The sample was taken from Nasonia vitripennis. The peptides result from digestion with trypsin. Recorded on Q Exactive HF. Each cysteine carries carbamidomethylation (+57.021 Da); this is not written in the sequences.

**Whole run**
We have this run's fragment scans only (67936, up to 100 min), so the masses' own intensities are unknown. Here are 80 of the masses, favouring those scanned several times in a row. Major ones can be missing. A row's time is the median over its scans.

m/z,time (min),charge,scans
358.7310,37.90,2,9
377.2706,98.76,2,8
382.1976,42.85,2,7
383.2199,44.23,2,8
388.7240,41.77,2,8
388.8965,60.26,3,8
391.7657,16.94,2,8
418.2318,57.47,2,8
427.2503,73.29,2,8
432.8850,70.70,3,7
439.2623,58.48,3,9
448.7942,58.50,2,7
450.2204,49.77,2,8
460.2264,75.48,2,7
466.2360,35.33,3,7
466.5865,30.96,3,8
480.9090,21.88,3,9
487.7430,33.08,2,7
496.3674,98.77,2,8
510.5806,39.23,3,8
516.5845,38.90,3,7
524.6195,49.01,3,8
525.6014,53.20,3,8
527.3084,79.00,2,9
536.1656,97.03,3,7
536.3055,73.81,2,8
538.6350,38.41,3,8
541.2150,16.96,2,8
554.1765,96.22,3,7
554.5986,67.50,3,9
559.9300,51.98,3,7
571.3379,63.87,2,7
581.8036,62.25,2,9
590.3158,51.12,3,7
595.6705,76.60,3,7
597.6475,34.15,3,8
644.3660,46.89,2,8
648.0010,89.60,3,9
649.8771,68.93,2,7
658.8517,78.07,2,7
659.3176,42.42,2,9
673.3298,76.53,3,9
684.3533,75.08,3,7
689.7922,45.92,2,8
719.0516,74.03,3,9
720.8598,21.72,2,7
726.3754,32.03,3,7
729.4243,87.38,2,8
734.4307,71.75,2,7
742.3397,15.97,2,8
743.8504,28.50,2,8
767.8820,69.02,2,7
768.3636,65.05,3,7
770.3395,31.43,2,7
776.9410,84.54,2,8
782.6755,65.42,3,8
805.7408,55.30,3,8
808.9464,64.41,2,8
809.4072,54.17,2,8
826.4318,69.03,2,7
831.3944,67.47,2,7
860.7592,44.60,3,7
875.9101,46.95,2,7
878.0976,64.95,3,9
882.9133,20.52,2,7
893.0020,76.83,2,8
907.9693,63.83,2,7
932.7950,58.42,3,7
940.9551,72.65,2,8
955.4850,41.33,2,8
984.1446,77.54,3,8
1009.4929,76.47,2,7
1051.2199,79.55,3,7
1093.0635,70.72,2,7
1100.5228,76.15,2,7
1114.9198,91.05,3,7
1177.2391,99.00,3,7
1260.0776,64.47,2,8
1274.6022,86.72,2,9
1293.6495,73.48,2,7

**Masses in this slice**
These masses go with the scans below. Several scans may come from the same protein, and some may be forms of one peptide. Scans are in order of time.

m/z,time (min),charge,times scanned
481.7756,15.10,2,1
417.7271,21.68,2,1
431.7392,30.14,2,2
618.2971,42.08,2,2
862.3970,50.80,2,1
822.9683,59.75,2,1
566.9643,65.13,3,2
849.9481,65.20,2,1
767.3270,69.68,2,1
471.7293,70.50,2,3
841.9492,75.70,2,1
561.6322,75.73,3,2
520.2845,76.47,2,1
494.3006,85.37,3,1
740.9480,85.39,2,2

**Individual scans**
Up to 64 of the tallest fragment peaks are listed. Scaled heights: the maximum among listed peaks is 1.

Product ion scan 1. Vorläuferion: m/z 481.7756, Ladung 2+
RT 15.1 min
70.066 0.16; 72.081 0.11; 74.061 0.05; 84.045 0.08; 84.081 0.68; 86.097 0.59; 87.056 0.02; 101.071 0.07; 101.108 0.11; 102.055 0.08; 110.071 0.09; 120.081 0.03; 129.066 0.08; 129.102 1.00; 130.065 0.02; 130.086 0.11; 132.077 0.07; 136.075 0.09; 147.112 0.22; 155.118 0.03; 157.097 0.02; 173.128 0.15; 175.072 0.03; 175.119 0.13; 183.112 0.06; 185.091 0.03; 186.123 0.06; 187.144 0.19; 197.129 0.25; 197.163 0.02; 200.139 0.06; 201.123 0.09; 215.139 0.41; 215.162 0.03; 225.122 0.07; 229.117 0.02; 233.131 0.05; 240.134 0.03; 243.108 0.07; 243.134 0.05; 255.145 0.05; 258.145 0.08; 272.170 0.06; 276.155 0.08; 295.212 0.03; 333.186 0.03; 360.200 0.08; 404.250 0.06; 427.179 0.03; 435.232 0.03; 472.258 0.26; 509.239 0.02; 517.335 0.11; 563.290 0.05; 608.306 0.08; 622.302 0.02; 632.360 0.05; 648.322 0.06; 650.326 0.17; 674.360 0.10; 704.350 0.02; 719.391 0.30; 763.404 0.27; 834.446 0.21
Labelled peaks: imm K-17 (84.081), imm L/I (86.097), y6 (763.404), y7 (834.446), y5 (650.326), imm P (70.066), y1 (175.119), a1 (101.108), b6-17 (674.360), imm Y (136.075), imm Q-17 (84.045), imm Q (101.071), y2 (272.170), b2-17 (183.112), b2 (200.139), y4 (563.290), y2-17 (255.145), b3-18 (295.212), y3 (435.232)
Proposed peptides:
1) KALSQYPR: confident
Protein: Uncharacterized protein (A0A7M7Q3P4)

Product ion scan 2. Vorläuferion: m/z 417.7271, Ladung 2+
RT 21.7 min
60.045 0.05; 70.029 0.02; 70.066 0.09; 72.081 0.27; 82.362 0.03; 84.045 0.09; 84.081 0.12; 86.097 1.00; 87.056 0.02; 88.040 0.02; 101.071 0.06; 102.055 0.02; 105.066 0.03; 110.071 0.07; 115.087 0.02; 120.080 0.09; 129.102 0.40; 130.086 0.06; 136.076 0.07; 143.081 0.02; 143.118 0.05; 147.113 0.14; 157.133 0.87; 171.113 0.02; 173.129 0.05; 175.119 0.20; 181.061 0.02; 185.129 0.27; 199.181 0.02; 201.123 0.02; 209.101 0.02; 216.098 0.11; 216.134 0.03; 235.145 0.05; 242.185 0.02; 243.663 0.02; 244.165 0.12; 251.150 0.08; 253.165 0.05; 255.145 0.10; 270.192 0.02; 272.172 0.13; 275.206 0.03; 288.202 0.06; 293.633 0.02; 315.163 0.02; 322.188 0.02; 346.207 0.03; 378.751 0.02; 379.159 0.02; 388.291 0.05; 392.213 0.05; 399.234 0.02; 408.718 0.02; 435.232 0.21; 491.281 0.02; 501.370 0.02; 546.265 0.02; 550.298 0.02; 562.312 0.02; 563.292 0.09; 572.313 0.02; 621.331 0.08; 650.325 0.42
Relative to scan 1, this peptide measures about 128.10 Da lighter. Shared peaks include scan 1's y1, y2, y3 and y5.
Labelled peaks: imm L/I (86.097), a2 (157.133), y5 (650.325), b2 (185.129), y3 (435.232), y1 (175.119), y2 (272.172), a3 (244.165), internal-SQ (216.098), y2-17 (255.145), imm P (70.066), imm Q-17 (84.045), imm Y (136.076), imm Q (101.071), internal-LS-28 (173.129), imm S (60.045), internal-LS (201.123), parent-18^2+ (408.718), internal-SQY (379.159)
Proposed peptides:
1) ALSQYPR: probable
Protein: Uncharacterized protein (A0A7M7Q3P4)

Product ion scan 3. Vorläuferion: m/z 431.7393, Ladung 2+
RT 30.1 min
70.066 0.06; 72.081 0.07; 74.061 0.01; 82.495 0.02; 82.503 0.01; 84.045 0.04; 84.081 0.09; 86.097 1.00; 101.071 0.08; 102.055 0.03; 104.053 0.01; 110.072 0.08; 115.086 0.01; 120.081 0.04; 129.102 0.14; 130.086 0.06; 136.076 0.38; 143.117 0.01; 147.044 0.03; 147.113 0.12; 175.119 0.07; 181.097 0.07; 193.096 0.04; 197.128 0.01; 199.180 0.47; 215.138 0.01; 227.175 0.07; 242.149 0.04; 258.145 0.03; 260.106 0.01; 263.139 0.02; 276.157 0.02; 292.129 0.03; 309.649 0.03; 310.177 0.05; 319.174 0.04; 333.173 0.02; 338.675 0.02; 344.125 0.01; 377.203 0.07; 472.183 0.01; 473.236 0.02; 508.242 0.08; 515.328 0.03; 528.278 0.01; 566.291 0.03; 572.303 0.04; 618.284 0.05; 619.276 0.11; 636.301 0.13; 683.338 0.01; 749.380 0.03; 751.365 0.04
Labelled peaks: imm L/I (86.097), a2 (199.180), y1-18 (129.102), y5 (636.301), y1 (147.113), y5-17 (619.276), imm K-17 (84.081), imm Q (101.071), y4 (508.242), b2 (227.175), y3 (377.203), y1-17 (130.086), y5-18 (618.284), imm E-18 (84.045), internal-LQ (242.149), y6 (749.380), imm E (102.055), y5-18^2+ (309.649), y2-18 (258.145), y2 (276.157), imm M (104.053), internal-QM (260.106), imm T (74.061)
Proposed peptides:
1) LLQMTEK: confident
Protein: Uncharacterized protein (A0A7M7Q3P4)

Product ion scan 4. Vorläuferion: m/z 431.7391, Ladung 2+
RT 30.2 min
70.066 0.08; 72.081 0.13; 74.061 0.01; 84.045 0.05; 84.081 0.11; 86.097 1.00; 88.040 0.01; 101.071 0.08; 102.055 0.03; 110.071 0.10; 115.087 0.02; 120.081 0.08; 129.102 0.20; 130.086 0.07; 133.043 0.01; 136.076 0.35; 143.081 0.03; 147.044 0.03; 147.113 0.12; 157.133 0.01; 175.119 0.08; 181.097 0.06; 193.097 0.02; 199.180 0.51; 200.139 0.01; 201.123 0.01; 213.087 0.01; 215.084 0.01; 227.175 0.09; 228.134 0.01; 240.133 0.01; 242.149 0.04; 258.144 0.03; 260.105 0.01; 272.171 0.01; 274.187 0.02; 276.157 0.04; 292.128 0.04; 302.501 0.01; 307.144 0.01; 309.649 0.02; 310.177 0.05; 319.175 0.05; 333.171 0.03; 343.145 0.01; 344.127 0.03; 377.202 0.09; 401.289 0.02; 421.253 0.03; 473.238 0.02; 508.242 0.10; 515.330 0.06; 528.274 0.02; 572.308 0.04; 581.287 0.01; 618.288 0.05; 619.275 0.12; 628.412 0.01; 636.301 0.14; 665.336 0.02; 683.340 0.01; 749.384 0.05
The same precursor as scan 3 and at about the same time. The peaks in common include scan 3's b2, y1, y2, y3, y4, y5 and y6.
Labelled peaks: imm L/I (86.097), a2 (199.180), y1-18 (129.102), y5 (636.301), y1 (147.113), y5-17 (619.275), imm K-17 (84.081), y4 (508.242), b2 (227.175), y3 (377.202), imm Q (101.071), y1-17 (130.086), y5-18 (618.288), imm E-18 (84.045), y6 (749.384), y2 (276.157), internal-LQ (242.149), imm E (102.055), y2-18 (258.144), y5-18^2+ (309.649), imm T (74.061), internal-QM (260.105)
Proposed peptides:
1) LLQMTEK: confident
Protein: Uncharacterized protein (A0A7M7Q3P4)

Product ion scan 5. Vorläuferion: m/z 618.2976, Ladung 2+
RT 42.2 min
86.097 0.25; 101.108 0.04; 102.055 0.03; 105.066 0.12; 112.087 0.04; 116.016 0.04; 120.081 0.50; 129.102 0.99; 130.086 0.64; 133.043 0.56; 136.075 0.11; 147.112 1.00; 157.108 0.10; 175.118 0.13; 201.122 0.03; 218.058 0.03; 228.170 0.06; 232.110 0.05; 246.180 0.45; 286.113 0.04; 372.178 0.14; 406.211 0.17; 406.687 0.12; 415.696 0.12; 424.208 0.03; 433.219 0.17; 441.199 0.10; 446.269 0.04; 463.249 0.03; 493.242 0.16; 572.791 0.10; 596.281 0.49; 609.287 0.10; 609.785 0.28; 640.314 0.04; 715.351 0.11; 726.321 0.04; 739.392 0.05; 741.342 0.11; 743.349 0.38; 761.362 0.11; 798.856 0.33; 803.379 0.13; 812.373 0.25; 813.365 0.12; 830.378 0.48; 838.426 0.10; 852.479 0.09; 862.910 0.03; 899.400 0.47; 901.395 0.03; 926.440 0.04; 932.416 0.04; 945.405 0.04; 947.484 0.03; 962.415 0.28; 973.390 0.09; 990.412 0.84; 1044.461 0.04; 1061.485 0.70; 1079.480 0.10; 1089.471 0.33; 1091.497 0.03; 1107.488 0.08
Labelled peaks: y1 (147.112), y1-18 (129.102), b7 (990.412), a8 (1061.485), y1-17 (130.086), imm C(cam) (133.043), imm F (120.081), b4 (596.281), b6 (830.378), y2 (246.180), b5 (743.349), b8 (1089.471), parent-17^2+ (609.785), a7 (962.415), b6-18 (812.373), y3 (406.211), b3 (433.219), y4 (493.242), b5^2+ (372.178), y6 (803.379), b6^2+ (415.696), b6-18^2+ (406.687), imm Y (136.075), a5 (715.351), parent-18^2+ (609.287), y8 (1079.480), b7-17 (973.390), y2-18 (228.170), y7 (932.416), y5 (640.314), imm R-17 (112.087), b5-17 (726.321), imm K (101.108), imm E (102.055)
Proposed peptides:
1) RFEYFSCVK: confident
Protein: Uncharacterized protein (A0A7M7Q3P4)

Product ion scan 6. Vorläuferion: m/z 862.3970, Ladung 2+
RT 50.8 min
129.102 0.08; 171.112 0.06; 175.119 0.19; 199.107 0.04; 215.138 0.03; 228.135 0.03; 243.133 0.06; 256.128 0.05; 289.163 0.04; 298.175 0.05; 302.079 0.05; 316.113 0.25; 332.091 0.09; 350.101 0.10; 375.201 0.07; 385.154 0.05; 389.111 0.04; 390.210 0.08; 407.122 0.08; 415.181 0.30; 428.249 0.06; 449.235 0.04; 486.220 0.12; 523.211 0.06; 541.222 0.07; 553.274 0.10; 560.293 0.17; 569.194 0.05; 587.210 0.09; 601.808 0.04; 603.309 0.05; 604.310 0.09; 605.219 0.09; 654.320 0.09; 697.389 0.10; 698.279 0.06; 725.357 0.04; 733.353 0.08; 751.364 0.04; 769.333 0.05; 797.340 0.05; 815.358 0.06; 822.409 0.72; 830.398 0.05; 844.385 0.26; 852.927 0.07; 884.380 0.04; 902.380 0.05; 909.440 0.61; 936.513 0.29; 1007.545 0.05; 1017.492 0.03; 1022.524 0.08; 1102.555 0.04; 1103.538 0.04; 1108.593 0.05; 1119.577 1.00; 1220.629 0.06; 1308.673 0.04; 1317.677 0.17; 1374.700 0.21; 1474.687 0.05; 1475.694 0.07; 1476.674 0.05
Labelled peaks: y10 (1119.577), y7 (822.409), y8 (909.440), y13 (1374.700), y1 (175.119), y10^2+ (560.293), y12 (1317.677), b3 (350.101), y4 (553.274), b6-18 (587.210), b6 (605.219), y5 (654.320), b3-18 (332.091), y3 (390.210), b4 (407.122), y9 (1022.524), b6-64 (541.222), y11 (1220.629), b8 (815.358), internal-PT-28 (171.112), internal-GPT (256.128), parent-64^2+ (830.398), b8-18 (797.340), internal-PLS (298.175), y10-17 (1102.555), y11-18^2+ (601.808), y6 (725.357), b4-18 (389.111), b9-18 (884.380), internal-PT (199.107), y2 (289.163), b8-64 (751.364)
Proposed peptides:
1) DSM[+15.9949]GPTPLSPATYTNR: probable
Protein: Uncharacterized protein (A0A7M7Q3P4)

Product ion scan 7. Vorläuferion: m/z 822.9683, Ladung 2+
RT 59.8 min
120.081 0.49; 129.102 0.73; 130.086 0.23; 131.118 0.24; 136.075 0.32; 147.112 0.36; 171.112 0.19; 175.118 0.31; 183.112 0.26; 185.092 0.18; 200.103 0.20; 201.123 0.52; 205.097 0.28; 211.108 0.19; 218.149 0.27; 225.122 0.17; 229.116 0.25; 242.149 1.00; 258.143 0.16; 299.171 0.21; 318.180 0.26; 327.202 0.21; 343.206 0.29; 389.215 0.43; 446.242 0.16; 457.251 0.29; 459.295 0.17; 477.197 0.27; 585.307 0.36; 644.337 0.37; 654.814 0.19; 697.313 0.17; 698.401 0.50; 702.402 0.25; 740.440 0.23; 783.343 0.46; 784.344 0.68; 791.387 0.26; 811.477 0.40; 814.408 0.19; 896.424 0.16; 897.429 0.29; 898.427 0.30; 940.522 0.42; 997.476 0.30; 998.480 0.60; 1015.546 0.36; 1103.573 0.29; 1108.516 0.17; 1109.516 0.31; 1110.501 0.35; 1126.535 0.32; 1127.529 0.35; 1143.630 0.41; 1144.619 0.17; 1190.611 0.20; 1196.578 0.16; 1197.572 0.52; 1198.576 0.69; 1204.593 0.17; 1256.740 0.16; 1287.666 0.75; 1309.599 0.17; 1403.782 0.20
Labelled peaks: b2 (242.149), y1-18 (129.102), y2-17 (201.123), imm F (120.081), b3 (389.215), y10 (1143.630), b10-17^2+ (585.307), y9 (1015.546), y1 (147.112), y2 (218.149), y12^2+ (702.402), y1-17 (130.086), y12 (1403.782), y4 (459.295), b2-17 (225.122), y11 (1256.740)
Proposed peptides:
1) LQFLKDQALELQAK: confident
Protein: Uncharacterized protein (A0A7M7Q3P4)
Likely interfering peptide: EVEPSYEILQNPAR (2+), giving y1 (175.118), b2 (229.116), y3 (343.206), y4 (457.251), y7 (811.477), y8 (940.522), y10 (1190.611), y11 (1287.666)

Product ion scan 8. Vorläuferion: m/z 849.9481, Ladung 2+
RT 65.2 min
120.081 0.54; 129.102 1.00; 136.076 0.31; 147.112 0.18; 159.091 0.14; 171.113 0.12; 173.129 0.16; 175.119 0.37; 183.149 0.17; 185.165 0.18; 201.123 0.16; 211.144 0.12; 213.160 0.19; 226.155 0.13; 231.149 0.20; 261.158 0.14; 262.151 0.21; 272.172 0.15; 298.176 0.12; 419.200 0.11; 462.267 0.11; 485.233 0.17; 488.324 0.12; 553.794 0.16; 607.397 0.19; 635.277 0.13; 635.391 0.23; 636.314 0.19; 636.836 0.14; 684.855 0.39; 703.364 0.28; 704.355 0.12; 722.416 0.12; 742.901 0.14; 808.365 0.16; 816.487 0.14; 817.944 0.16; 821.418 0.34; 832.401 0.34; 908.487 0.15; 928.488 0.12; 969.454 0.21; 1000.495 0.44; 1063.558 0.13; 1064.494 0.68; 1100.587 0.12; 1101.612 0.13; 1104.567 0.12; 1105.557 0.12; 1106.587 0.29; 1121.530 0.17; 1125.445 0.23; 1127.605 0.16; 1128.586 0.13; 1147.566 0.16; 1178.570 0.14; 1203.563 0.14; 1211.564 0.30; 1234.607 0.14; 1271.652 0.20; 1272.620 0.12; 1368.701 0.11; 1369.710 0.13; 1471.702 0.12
Labelled peaks: y1-18 (129.102), y9 (1064.494), imm F (120.081), y9-64 (1000.495), y10 (1211.564), b5 (635.391), a5 (607.397), y1 (147.112), y10-64 (1147.566), parent-64^2+ (817.944), b2-17 (211.144), b4 (488.324), y12 (1471.702)
Proposed peptides:
1) KVFLFPLM[+15.9949]TEDQSK: probable
Protein: Uncharacterized protein (A0A7M7Q3P4)
Likely interfering peptide: RFDTDGFNGDFASFHETGCIPR (3+), giving y1 (175.119), y2 (272.172), b5 (635.277), y7 (832.401), y8 (969.454), y10 (1203.563)

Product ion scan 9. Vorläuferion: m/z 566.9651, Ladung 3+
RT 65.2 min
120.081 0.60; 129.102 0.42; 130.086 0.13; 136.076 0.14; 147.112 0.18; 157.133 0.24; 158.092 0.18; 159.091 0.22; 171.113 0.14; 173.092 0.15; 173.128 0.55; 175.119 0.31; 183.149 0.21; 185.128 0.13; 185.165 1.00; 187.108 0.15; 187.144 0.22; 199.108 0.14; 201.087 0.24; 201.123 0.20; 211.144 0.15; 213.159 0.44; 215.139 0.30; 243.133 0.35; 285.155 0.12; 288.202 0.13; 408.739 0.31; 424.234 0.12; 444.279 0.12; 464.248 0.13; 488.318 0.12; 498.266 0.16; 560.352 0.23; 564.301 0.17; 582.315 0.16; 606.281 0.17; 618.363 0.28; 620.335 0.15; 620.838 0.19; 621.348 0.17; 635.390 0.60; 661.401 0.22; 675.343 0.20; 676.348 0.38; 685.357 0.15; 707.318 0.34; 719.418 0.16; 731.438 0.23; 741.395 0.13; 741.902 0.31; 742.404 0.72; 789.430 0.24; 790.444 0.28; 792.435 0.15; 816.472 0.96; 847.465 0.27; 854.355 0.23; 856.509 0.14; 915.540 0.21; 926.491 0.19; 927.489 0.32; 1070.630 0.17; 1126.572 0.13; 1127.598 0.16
The same neutral mass as scan 8, at another charge and at about the same time. The peaks in common include scan 8's b4, b5 and y1.
Labelled peaks: b5 (635.390), imm F (120.081), y1-18 (129.102), y6 (707.318), b5-17 (618.363), y7 (854.355), y1 (147.112), b2-17 (211.144), y3-17^2+ (173.092), y1-17 (130.086), b4 (488.318)
Proposed peptides:
1) KVFLFPLM[+15.9949]TEDQSK: probable
Protein: Uncharacterized protein (A0A7M7Q3P4)
Likely interfering peptide: NAVTLTWVPGYVRPK (3+), giving b3 (285.155), y6 (719.418), y7 (816.472), y8 (915.540)

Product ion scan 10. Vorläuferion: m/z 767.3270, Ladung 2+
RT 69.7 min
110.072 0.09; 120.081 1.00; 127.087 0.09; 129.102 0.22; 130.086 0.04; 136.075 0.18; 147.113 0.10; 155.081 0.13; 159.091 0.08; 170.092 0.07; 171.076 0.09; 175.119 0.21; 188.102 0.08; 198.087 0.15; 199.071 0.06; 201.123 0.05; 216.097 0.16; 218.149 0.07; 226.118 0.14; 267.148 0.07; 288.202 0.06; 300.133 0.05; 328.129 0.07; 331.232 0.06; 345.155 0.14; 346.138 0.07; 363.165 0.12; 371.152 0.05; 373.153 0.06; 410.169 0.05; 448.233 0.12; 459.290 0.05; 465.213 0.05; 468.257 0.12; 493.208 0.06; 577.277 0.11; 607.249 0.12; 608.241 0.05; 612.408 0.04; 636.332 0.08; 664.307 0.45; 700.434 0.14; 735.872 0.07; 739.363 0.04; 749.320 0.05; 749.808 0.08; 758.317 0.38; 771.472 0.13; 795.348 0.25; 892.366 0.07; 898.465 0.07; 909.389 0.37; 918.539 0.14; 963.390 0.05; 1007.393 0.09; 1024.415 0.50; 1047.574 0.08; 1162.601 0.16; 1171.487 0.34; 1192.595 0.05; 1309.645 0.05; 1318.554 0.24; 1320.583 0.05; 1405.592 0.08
Labelled peaks: imm F (120.081), y8 (1024.415), y5 (664.307), parent-18^2+ (758.317), y7 (909.389), y9 (1171.487), y6 (795.348), y10 (1318.554), y1 (175.119), b2 (216.097), b2-18 (198.087), b3-18 (345.155), b3 (363.165), b5-18 (607.249), y3 (448.233), y4 (577.277), y8-17 (1007.393), a2 (188.102), y11 (1405.592), y7-17 (892.366), b3-17 (346.138), b2-17 (199.071), y2 (288.202), b4-17 (493.208), internal-FFD (410.169)
Proposed peptides:
1) QSFFDNMSECIR: confident
Protein: Uncharacterized protein (A0A7M7Q3P4)
Likely interfering peptide: GPAM[+15.9949]DEFAGALQLAK (2+), giving y1 (147.113), b2 (155.081), y2 (218.149), b3 (226.118), y3 (331.232), b4 (373.153), y4 (459.290), y7 (700.434), y8 (771.472), y9 (918.539), b10 (963.390), y10 (1047.574), y11 (1162.601), y12 (1309.645)

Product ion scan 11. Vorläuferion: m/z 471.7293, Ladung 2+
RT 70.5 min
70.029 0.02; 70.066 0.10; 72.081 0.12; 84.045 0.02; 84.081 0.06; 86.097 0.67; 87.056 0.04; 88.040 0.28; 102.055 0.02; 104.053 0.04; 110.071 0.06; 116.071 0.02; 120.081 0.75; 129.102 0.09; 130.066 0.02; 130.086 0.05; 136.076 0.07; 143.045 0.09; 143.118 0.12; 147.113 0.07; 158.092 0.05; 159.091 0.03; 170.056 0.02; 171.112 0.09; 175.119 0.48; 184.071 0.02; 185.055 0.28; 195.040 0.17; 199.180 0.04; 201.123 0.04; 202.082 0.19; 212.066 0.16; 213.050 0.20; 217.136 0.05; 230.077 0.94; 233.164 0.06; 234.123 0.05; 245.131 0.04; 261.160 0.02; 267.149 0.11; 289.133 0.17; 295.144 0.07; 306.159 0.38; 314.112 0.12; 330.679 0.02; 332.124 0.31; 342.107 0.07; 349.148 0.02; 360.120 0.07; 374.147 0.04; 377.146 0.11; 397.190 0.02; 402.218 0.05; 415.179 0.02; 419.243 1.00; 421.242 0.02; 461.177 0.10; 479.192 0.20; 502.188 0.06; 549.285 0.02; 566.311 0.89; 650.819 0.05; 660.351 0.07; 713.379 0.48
Labelled peaks: y3 (419.243), b2 (230.077), y4 (566.311), imm F (120.081), imm L/I (86.097), y5 (713.379), y1 (175.119), y2 (306.159), a1 (88.040), b2-17 (213.050), a2 (202.082), y2-17 (289.133), b2-18 (212.066), internal-FF-28 (267.149), b3 (377.146), b3-17 (360.120), internal-FF (295.144), internal-FI-28 (233.164), internal-IM-28 (217.136), y3-17 (402.218), y1-17 (158.092), imm M (104.053), imm N (87.056), internal-IM (245.131), y4-17 (549.285), internal-FI (261.160), a3 (349.148)
Proposed peptides:
1) DNFFIMR: confident
Protein: Uncharacterized protein (A0A7M7Q3P4)

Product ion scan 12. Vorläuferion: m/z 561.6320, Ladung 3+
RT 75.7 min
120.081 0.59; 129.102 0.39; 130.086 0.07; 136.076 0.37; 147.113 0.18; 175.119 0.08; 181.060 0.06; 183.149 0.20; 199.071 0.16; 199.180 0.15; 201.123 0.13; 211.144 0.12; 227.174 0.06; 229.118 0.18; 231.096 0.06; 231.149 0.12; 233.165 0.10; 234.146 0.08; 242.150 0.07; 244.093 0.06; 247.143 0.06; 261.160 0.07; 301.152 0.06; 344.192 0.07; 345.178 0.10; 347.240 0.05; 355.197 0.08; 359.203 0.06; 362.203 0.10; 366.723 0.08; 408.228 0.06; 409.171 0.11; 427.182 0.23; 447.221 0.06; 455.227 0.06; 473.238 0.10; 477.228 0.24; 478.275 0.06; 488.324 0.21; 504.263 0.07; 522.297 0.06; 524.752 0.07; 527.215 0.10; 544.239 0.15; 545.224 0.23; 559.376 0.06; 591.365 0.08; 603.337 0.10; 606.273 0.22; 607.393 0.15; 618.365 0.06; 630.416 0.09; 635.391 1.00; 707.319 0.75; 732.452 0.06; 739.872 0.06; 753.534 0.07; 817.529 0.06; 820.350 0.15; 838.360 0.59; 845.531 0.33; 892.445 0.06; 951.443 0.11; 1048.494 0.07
Compared with scan 9, this peptide measures about 16.00 Da lighter. Shared peaks include scan 9's b4, b5, y1 and y6. Shifted by that mass: that scan's y7 to 838.360.
Labelled peaks: b5 (635.391), y6 (707.319), y7 (838.360), imm F (120.081), y1-18 (129.102), b7 (845.531), y4 (477.228), y5 (606.273), b4 (488.324), y1 (147.113), y7-18 (820.350), a5 (607.393), b2-17 (211.144), y8 (951.443), y3 (362.203), internal-FL-28 (233.165), y3-17 (345.178), y2 (234.146), b6^2+ (366.723), y9 (1048.494), y9^2+ (524.752), internal-FL (261.160), y1-17 (130.086), y3-18 (344.192), internal-FLF (408.228), internal-DQ (244.093), a7 (817.529), b5-17 (618.365), internal-VF (247.143), internal-TE (231.096), a3 (347.240)
Proposed peptides:
1) KVFLFPLMTEDQSK: confident
Protein: Uncharacterized protein (A0A7M7Q3P4)

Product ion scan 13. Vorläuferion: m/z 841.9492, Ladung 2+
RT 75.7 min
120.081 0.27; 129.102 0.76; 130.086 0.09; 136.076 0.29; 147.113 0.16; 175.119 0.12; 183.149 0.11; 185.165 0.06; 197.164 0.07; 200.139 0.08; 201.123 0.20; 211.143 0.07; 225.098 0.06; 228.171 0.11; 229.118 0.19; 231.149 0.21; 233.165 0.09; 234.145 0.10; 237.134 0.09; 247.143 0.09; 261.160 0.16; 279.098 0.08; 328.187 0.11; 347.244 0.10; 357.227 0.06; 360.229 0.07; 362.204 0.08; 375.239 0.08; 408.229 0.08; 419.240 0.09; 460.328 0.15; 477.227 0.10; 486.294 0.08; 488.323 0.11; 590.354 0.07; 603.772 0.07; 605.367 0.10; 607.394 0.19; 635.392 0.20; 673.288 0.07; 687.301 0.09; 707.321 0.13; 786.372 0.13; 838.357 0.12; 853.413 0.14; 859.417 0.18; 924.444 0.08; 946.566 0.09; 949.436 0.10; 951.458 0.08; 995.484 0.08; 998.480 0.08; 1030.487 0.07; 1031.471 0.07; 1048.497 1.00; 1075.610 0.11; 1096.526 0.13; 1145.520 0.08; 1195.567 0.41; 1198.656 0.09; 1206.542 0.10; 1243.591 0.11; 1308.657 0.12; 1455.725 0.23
The same neutral mass as scan 12, at another charge and at about the same time. Shared peaks include scan 12's b5, y1, y2, y3, y4, y6, y7 and y9.
Labelled peaks: y9 (1048.497), y1-18 (129.102), y10 (1195.567), imm F (120.081), y12 (1455.725), b5 (635.392), a5 (607.394), internal-FL (261.160), y1 (147.113), a4 (460.328), y6 (707.321), y11 (1308.657), y7 (838.357), b2 (228.171), b4 (488.323), y4 (477.227), y2 (234.145), a3 (347.244), y1-17 (130.086), internal-FL-28 (233.165), internal-PLMTED (687.301), internal-VF (247.143), internal-FLF (408.229), b3 (375.239), y3 (362.204), y9-17 (1031.471), y9-18 (1030.487), internal-VFL (360.229), b2-17 (211.143), b3-18 (357.227)
Proposed peptides:
1) KVFLFPLMTEDQSK: probable
Protein: Uncharacterized protein (A0A7M7Q3P4)
Likely interfering peptide: TREGNDLYQEMIESGVISLKDK (3+), giving y5 (590.354), b6 (673.288), b7 (786.372), b8 (949.436), b10 (1206.542)

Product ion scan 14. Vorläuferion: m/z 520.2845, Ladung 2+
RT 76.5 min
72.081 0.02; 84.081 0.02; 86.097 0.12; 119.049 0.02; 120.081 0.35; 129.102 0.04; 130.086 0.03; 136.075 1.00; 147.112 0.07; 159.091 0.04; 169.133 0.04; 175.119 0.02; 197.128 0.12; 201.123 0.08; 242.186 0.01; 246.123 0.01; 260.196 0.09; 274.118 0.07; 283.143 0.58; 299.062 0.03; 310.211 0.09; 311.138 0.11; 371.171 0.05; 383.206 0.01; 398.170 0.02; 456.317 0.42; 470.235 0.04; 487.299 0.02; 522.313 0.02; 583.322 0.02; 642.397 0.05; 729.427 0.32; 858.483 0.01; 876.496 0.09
Labelled peaks: imm Y (136.075), a2 (283.143), y4 (456.317), imm F (120.081), y6 (729.427), internal-PV (197.128), imm L/I (86.097), b2 (311.138), y2 (260.196), y7 (876.496), internal-PVI (310.211), internal-SW (274.118), y1 (147.112), y5 (642.397), internal-SWP (371.171), internal-SWPV (470.235), imm W (159.091), y1-18 (129.102), internal-PV-28 (169.133), y1-17 (130.086), imm K-17 (84.081), imm V (72.081), b3 (398.170), internal-WPV (383.206), internal-SW-28 (246.123), y7-18 (858.483), y2-18 (242.186)
Proposed peptides:
1) YFSWPVIK: confident
Protein: Uncharacterized protein (A0A7M7Q3P4)

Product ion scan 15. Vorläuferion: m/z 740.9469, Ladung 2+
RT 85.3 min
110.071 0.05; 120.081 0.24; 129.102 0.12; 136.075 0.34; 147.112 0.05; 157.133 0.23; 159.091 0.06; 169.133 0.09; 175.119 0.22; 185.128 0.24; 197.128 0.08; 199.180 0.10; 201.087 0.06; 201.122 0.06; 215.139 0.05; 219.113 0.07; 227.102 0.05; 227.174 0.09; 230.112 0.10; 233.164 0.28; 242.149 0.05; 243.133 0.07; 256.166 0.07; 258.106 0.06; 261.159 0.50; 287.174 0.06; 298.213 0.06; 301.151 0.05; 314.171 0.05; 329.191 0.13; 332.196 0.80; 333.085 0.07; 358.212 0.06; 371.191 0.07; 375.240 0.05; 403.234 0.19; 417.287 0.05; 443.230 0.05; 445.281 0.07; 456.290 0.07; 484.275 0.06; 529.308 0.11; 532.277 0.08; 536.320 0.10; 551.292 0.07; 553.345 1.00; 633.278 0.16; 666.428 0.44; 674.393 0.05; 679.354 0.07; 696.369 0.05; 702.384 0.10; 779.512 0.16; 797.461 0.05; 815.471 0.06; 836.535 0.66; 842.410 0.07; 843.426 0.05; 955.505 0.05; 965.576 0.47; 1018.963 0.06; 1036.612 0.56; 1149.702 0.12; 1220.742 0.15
Labelled peaks: y5 (553.345), b3 (332.196), y8 (836.535), y10 (1036.612), b2 (261.159), y9 (965.576), y6 (666.428), a2 (233.164), internal-AL (185.128), imm F (120.081), internal-AL-28 (157.133), y1 (175.119), internal-FALA (403.234), y7 (779.512), y12 (1220.742), y11 (1149.702), b7 (702.384), internal-IL-28 (199.180), y5-17 (536.320), internal-IL (227.174), internal-LAEG (371.191), y4 (456.290), internal-FA (219.113), internal-ALA (256.166), b4 (445.281), internal-AEG (258.106), internal-AE (201.087), b8 (815.471), internal-LAE (314.171), b8-18 (797.461), a4 (417.287)
Proposed peptides:
1) IFALAEGILPPIAR: confident
Protein: Uncharacterized protein (A0A7M7Q3P4)

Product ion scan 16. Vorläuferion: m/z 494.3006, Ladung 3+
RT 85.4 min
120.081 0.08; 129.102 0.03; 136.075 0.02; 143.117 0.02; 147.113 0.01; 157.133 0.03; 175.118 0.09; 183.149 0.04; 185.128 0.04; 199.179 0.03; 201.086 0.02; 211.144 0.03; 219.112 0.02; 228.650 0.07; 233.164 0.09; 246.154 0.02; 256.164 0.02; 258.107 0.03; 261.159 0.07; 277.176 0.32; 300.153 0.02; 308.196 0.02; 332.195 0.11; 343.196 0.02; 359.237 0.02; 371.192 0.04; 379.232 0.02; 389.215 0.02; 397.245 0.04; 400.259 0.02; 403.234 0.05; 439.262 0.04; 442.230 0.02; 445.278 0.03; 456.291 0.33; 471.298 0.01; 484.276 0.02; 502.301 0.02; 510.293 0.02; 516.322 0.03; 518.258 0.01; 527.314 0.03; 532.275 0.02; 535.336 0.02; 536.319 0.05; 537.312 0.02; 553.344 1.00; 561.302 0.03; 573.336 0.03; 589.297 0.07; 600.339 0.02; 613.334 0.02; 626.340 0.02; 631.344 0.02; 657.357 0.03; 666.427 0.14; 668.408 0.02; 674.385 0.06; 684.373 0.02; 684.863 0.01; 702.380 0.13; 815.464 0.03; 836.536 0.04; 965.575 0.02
The same neutral mass as scan 15, in a different charge state and at about the same time. The peaks in common include scan 15's b7, b8, y1, y4, y5, y6, y8 and y9.
Labelled peaks: y5 (553.344), y4 (456.291), y5^2+ (277.176), y6 (666.427), b7 (702.380), b3 (332.195), y1 (175.118), a2 (233.164), imm F (120.081), y4^2+ (228.650), b2 (261.159), a7 (674.385), y5-17 (536.319), internal-FALA (403.234), internal-LAEG (371.192), y8 (836.536), y4-17 (439.262), internal-AL (185.128), internal-LP-28 (183.149), internal-AEG (258.107), b5 (516.322), internal-LP (211.144), internal-AL-28 (157.133), b4 (445.278), b8 (815.464), b7-18 (684.373), internal-AE (201.086), y3 (359.237), y10-17^2+ (510.293), y2 (246.154), y9 (965.575), internal-ALA (256.164), internal-PPIA (379.232), internal-FA (219.112), internal-LPP (308.196), internal-EGI (300.153)
Proposed peptides:
1) IFALAEGILPPIAR: confident
Protein: Uncharacterized protein (A0A7M7Q3P4)

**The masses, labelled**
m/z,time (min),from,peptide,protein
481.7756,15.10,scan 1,KALSQYPR,Uncharacterized protein (A0A7M7Q3P4)
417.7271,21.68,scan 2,ALSQYPR,Uncharacterized protein (A0A7M7Q3P4)
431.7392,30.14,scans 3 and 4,LLQMTEK,Uncharacterized protein (A0A7M7Q3P4)
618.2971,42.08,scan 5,RFEYFSCVK,Uncharacterized protein (A0A7M7Q3P4)
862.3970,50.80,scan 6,DSM[+15.9949]GPTPLSPATYTNR,Uncharacterized protein (A0A7M7Q3P4)
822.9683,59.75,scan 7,LQFLKDQALELQAK,Uncharacterized protein (A0A7M7Q3P4)
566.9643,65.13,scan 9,KVFLFPLM[+15.9949]TEDQSK,Uncharacterized protein (A0A7M7Q3P4)
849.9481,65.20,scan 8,KVFLFPLM[+15.9949]TEDQSK,Uncharacterized protein (A0A7M7Q3P4)
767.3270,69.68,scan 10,QSFFDNMSECIR,Uncharacterized protein (A0A7M7Q3P4)
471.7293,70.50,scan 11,DNFFIMR,Uncharacterized protein (A0A7M7Q3P4)
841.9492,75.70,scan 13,KVFLFPLMTEDQSK,Uncharacterized protein (A0A7M7Q3P4)
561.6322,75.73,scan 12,KVFLFPLMTEDQSK,Uncharacterized protein (A0A7M7Q3P4)
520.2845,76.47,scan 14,YFSWPVIK,Uncharacterized protein (A0A7M7Q3P4)
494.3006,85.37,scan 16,IFALAEGILPPIAR,Uncharacterized protein (A0A7M7Q3P4)
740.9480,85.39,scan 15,IFALAEGILPPIAR,Uncharacterized protein (A0A7M7Q3P4)

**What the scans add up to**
- Scans 1, 2, 3, 4, 5, 6, 7, 8, 9, 10, 11, 12, 13, 14, 15 and 16: 11 peptides of Uncharacterized protein (A0A7M7Q3P4). These scans cover residues 324-337, 416-427, 536-542, 562-578, 640-647, 821-864 and 929-935 of its 2013 residues.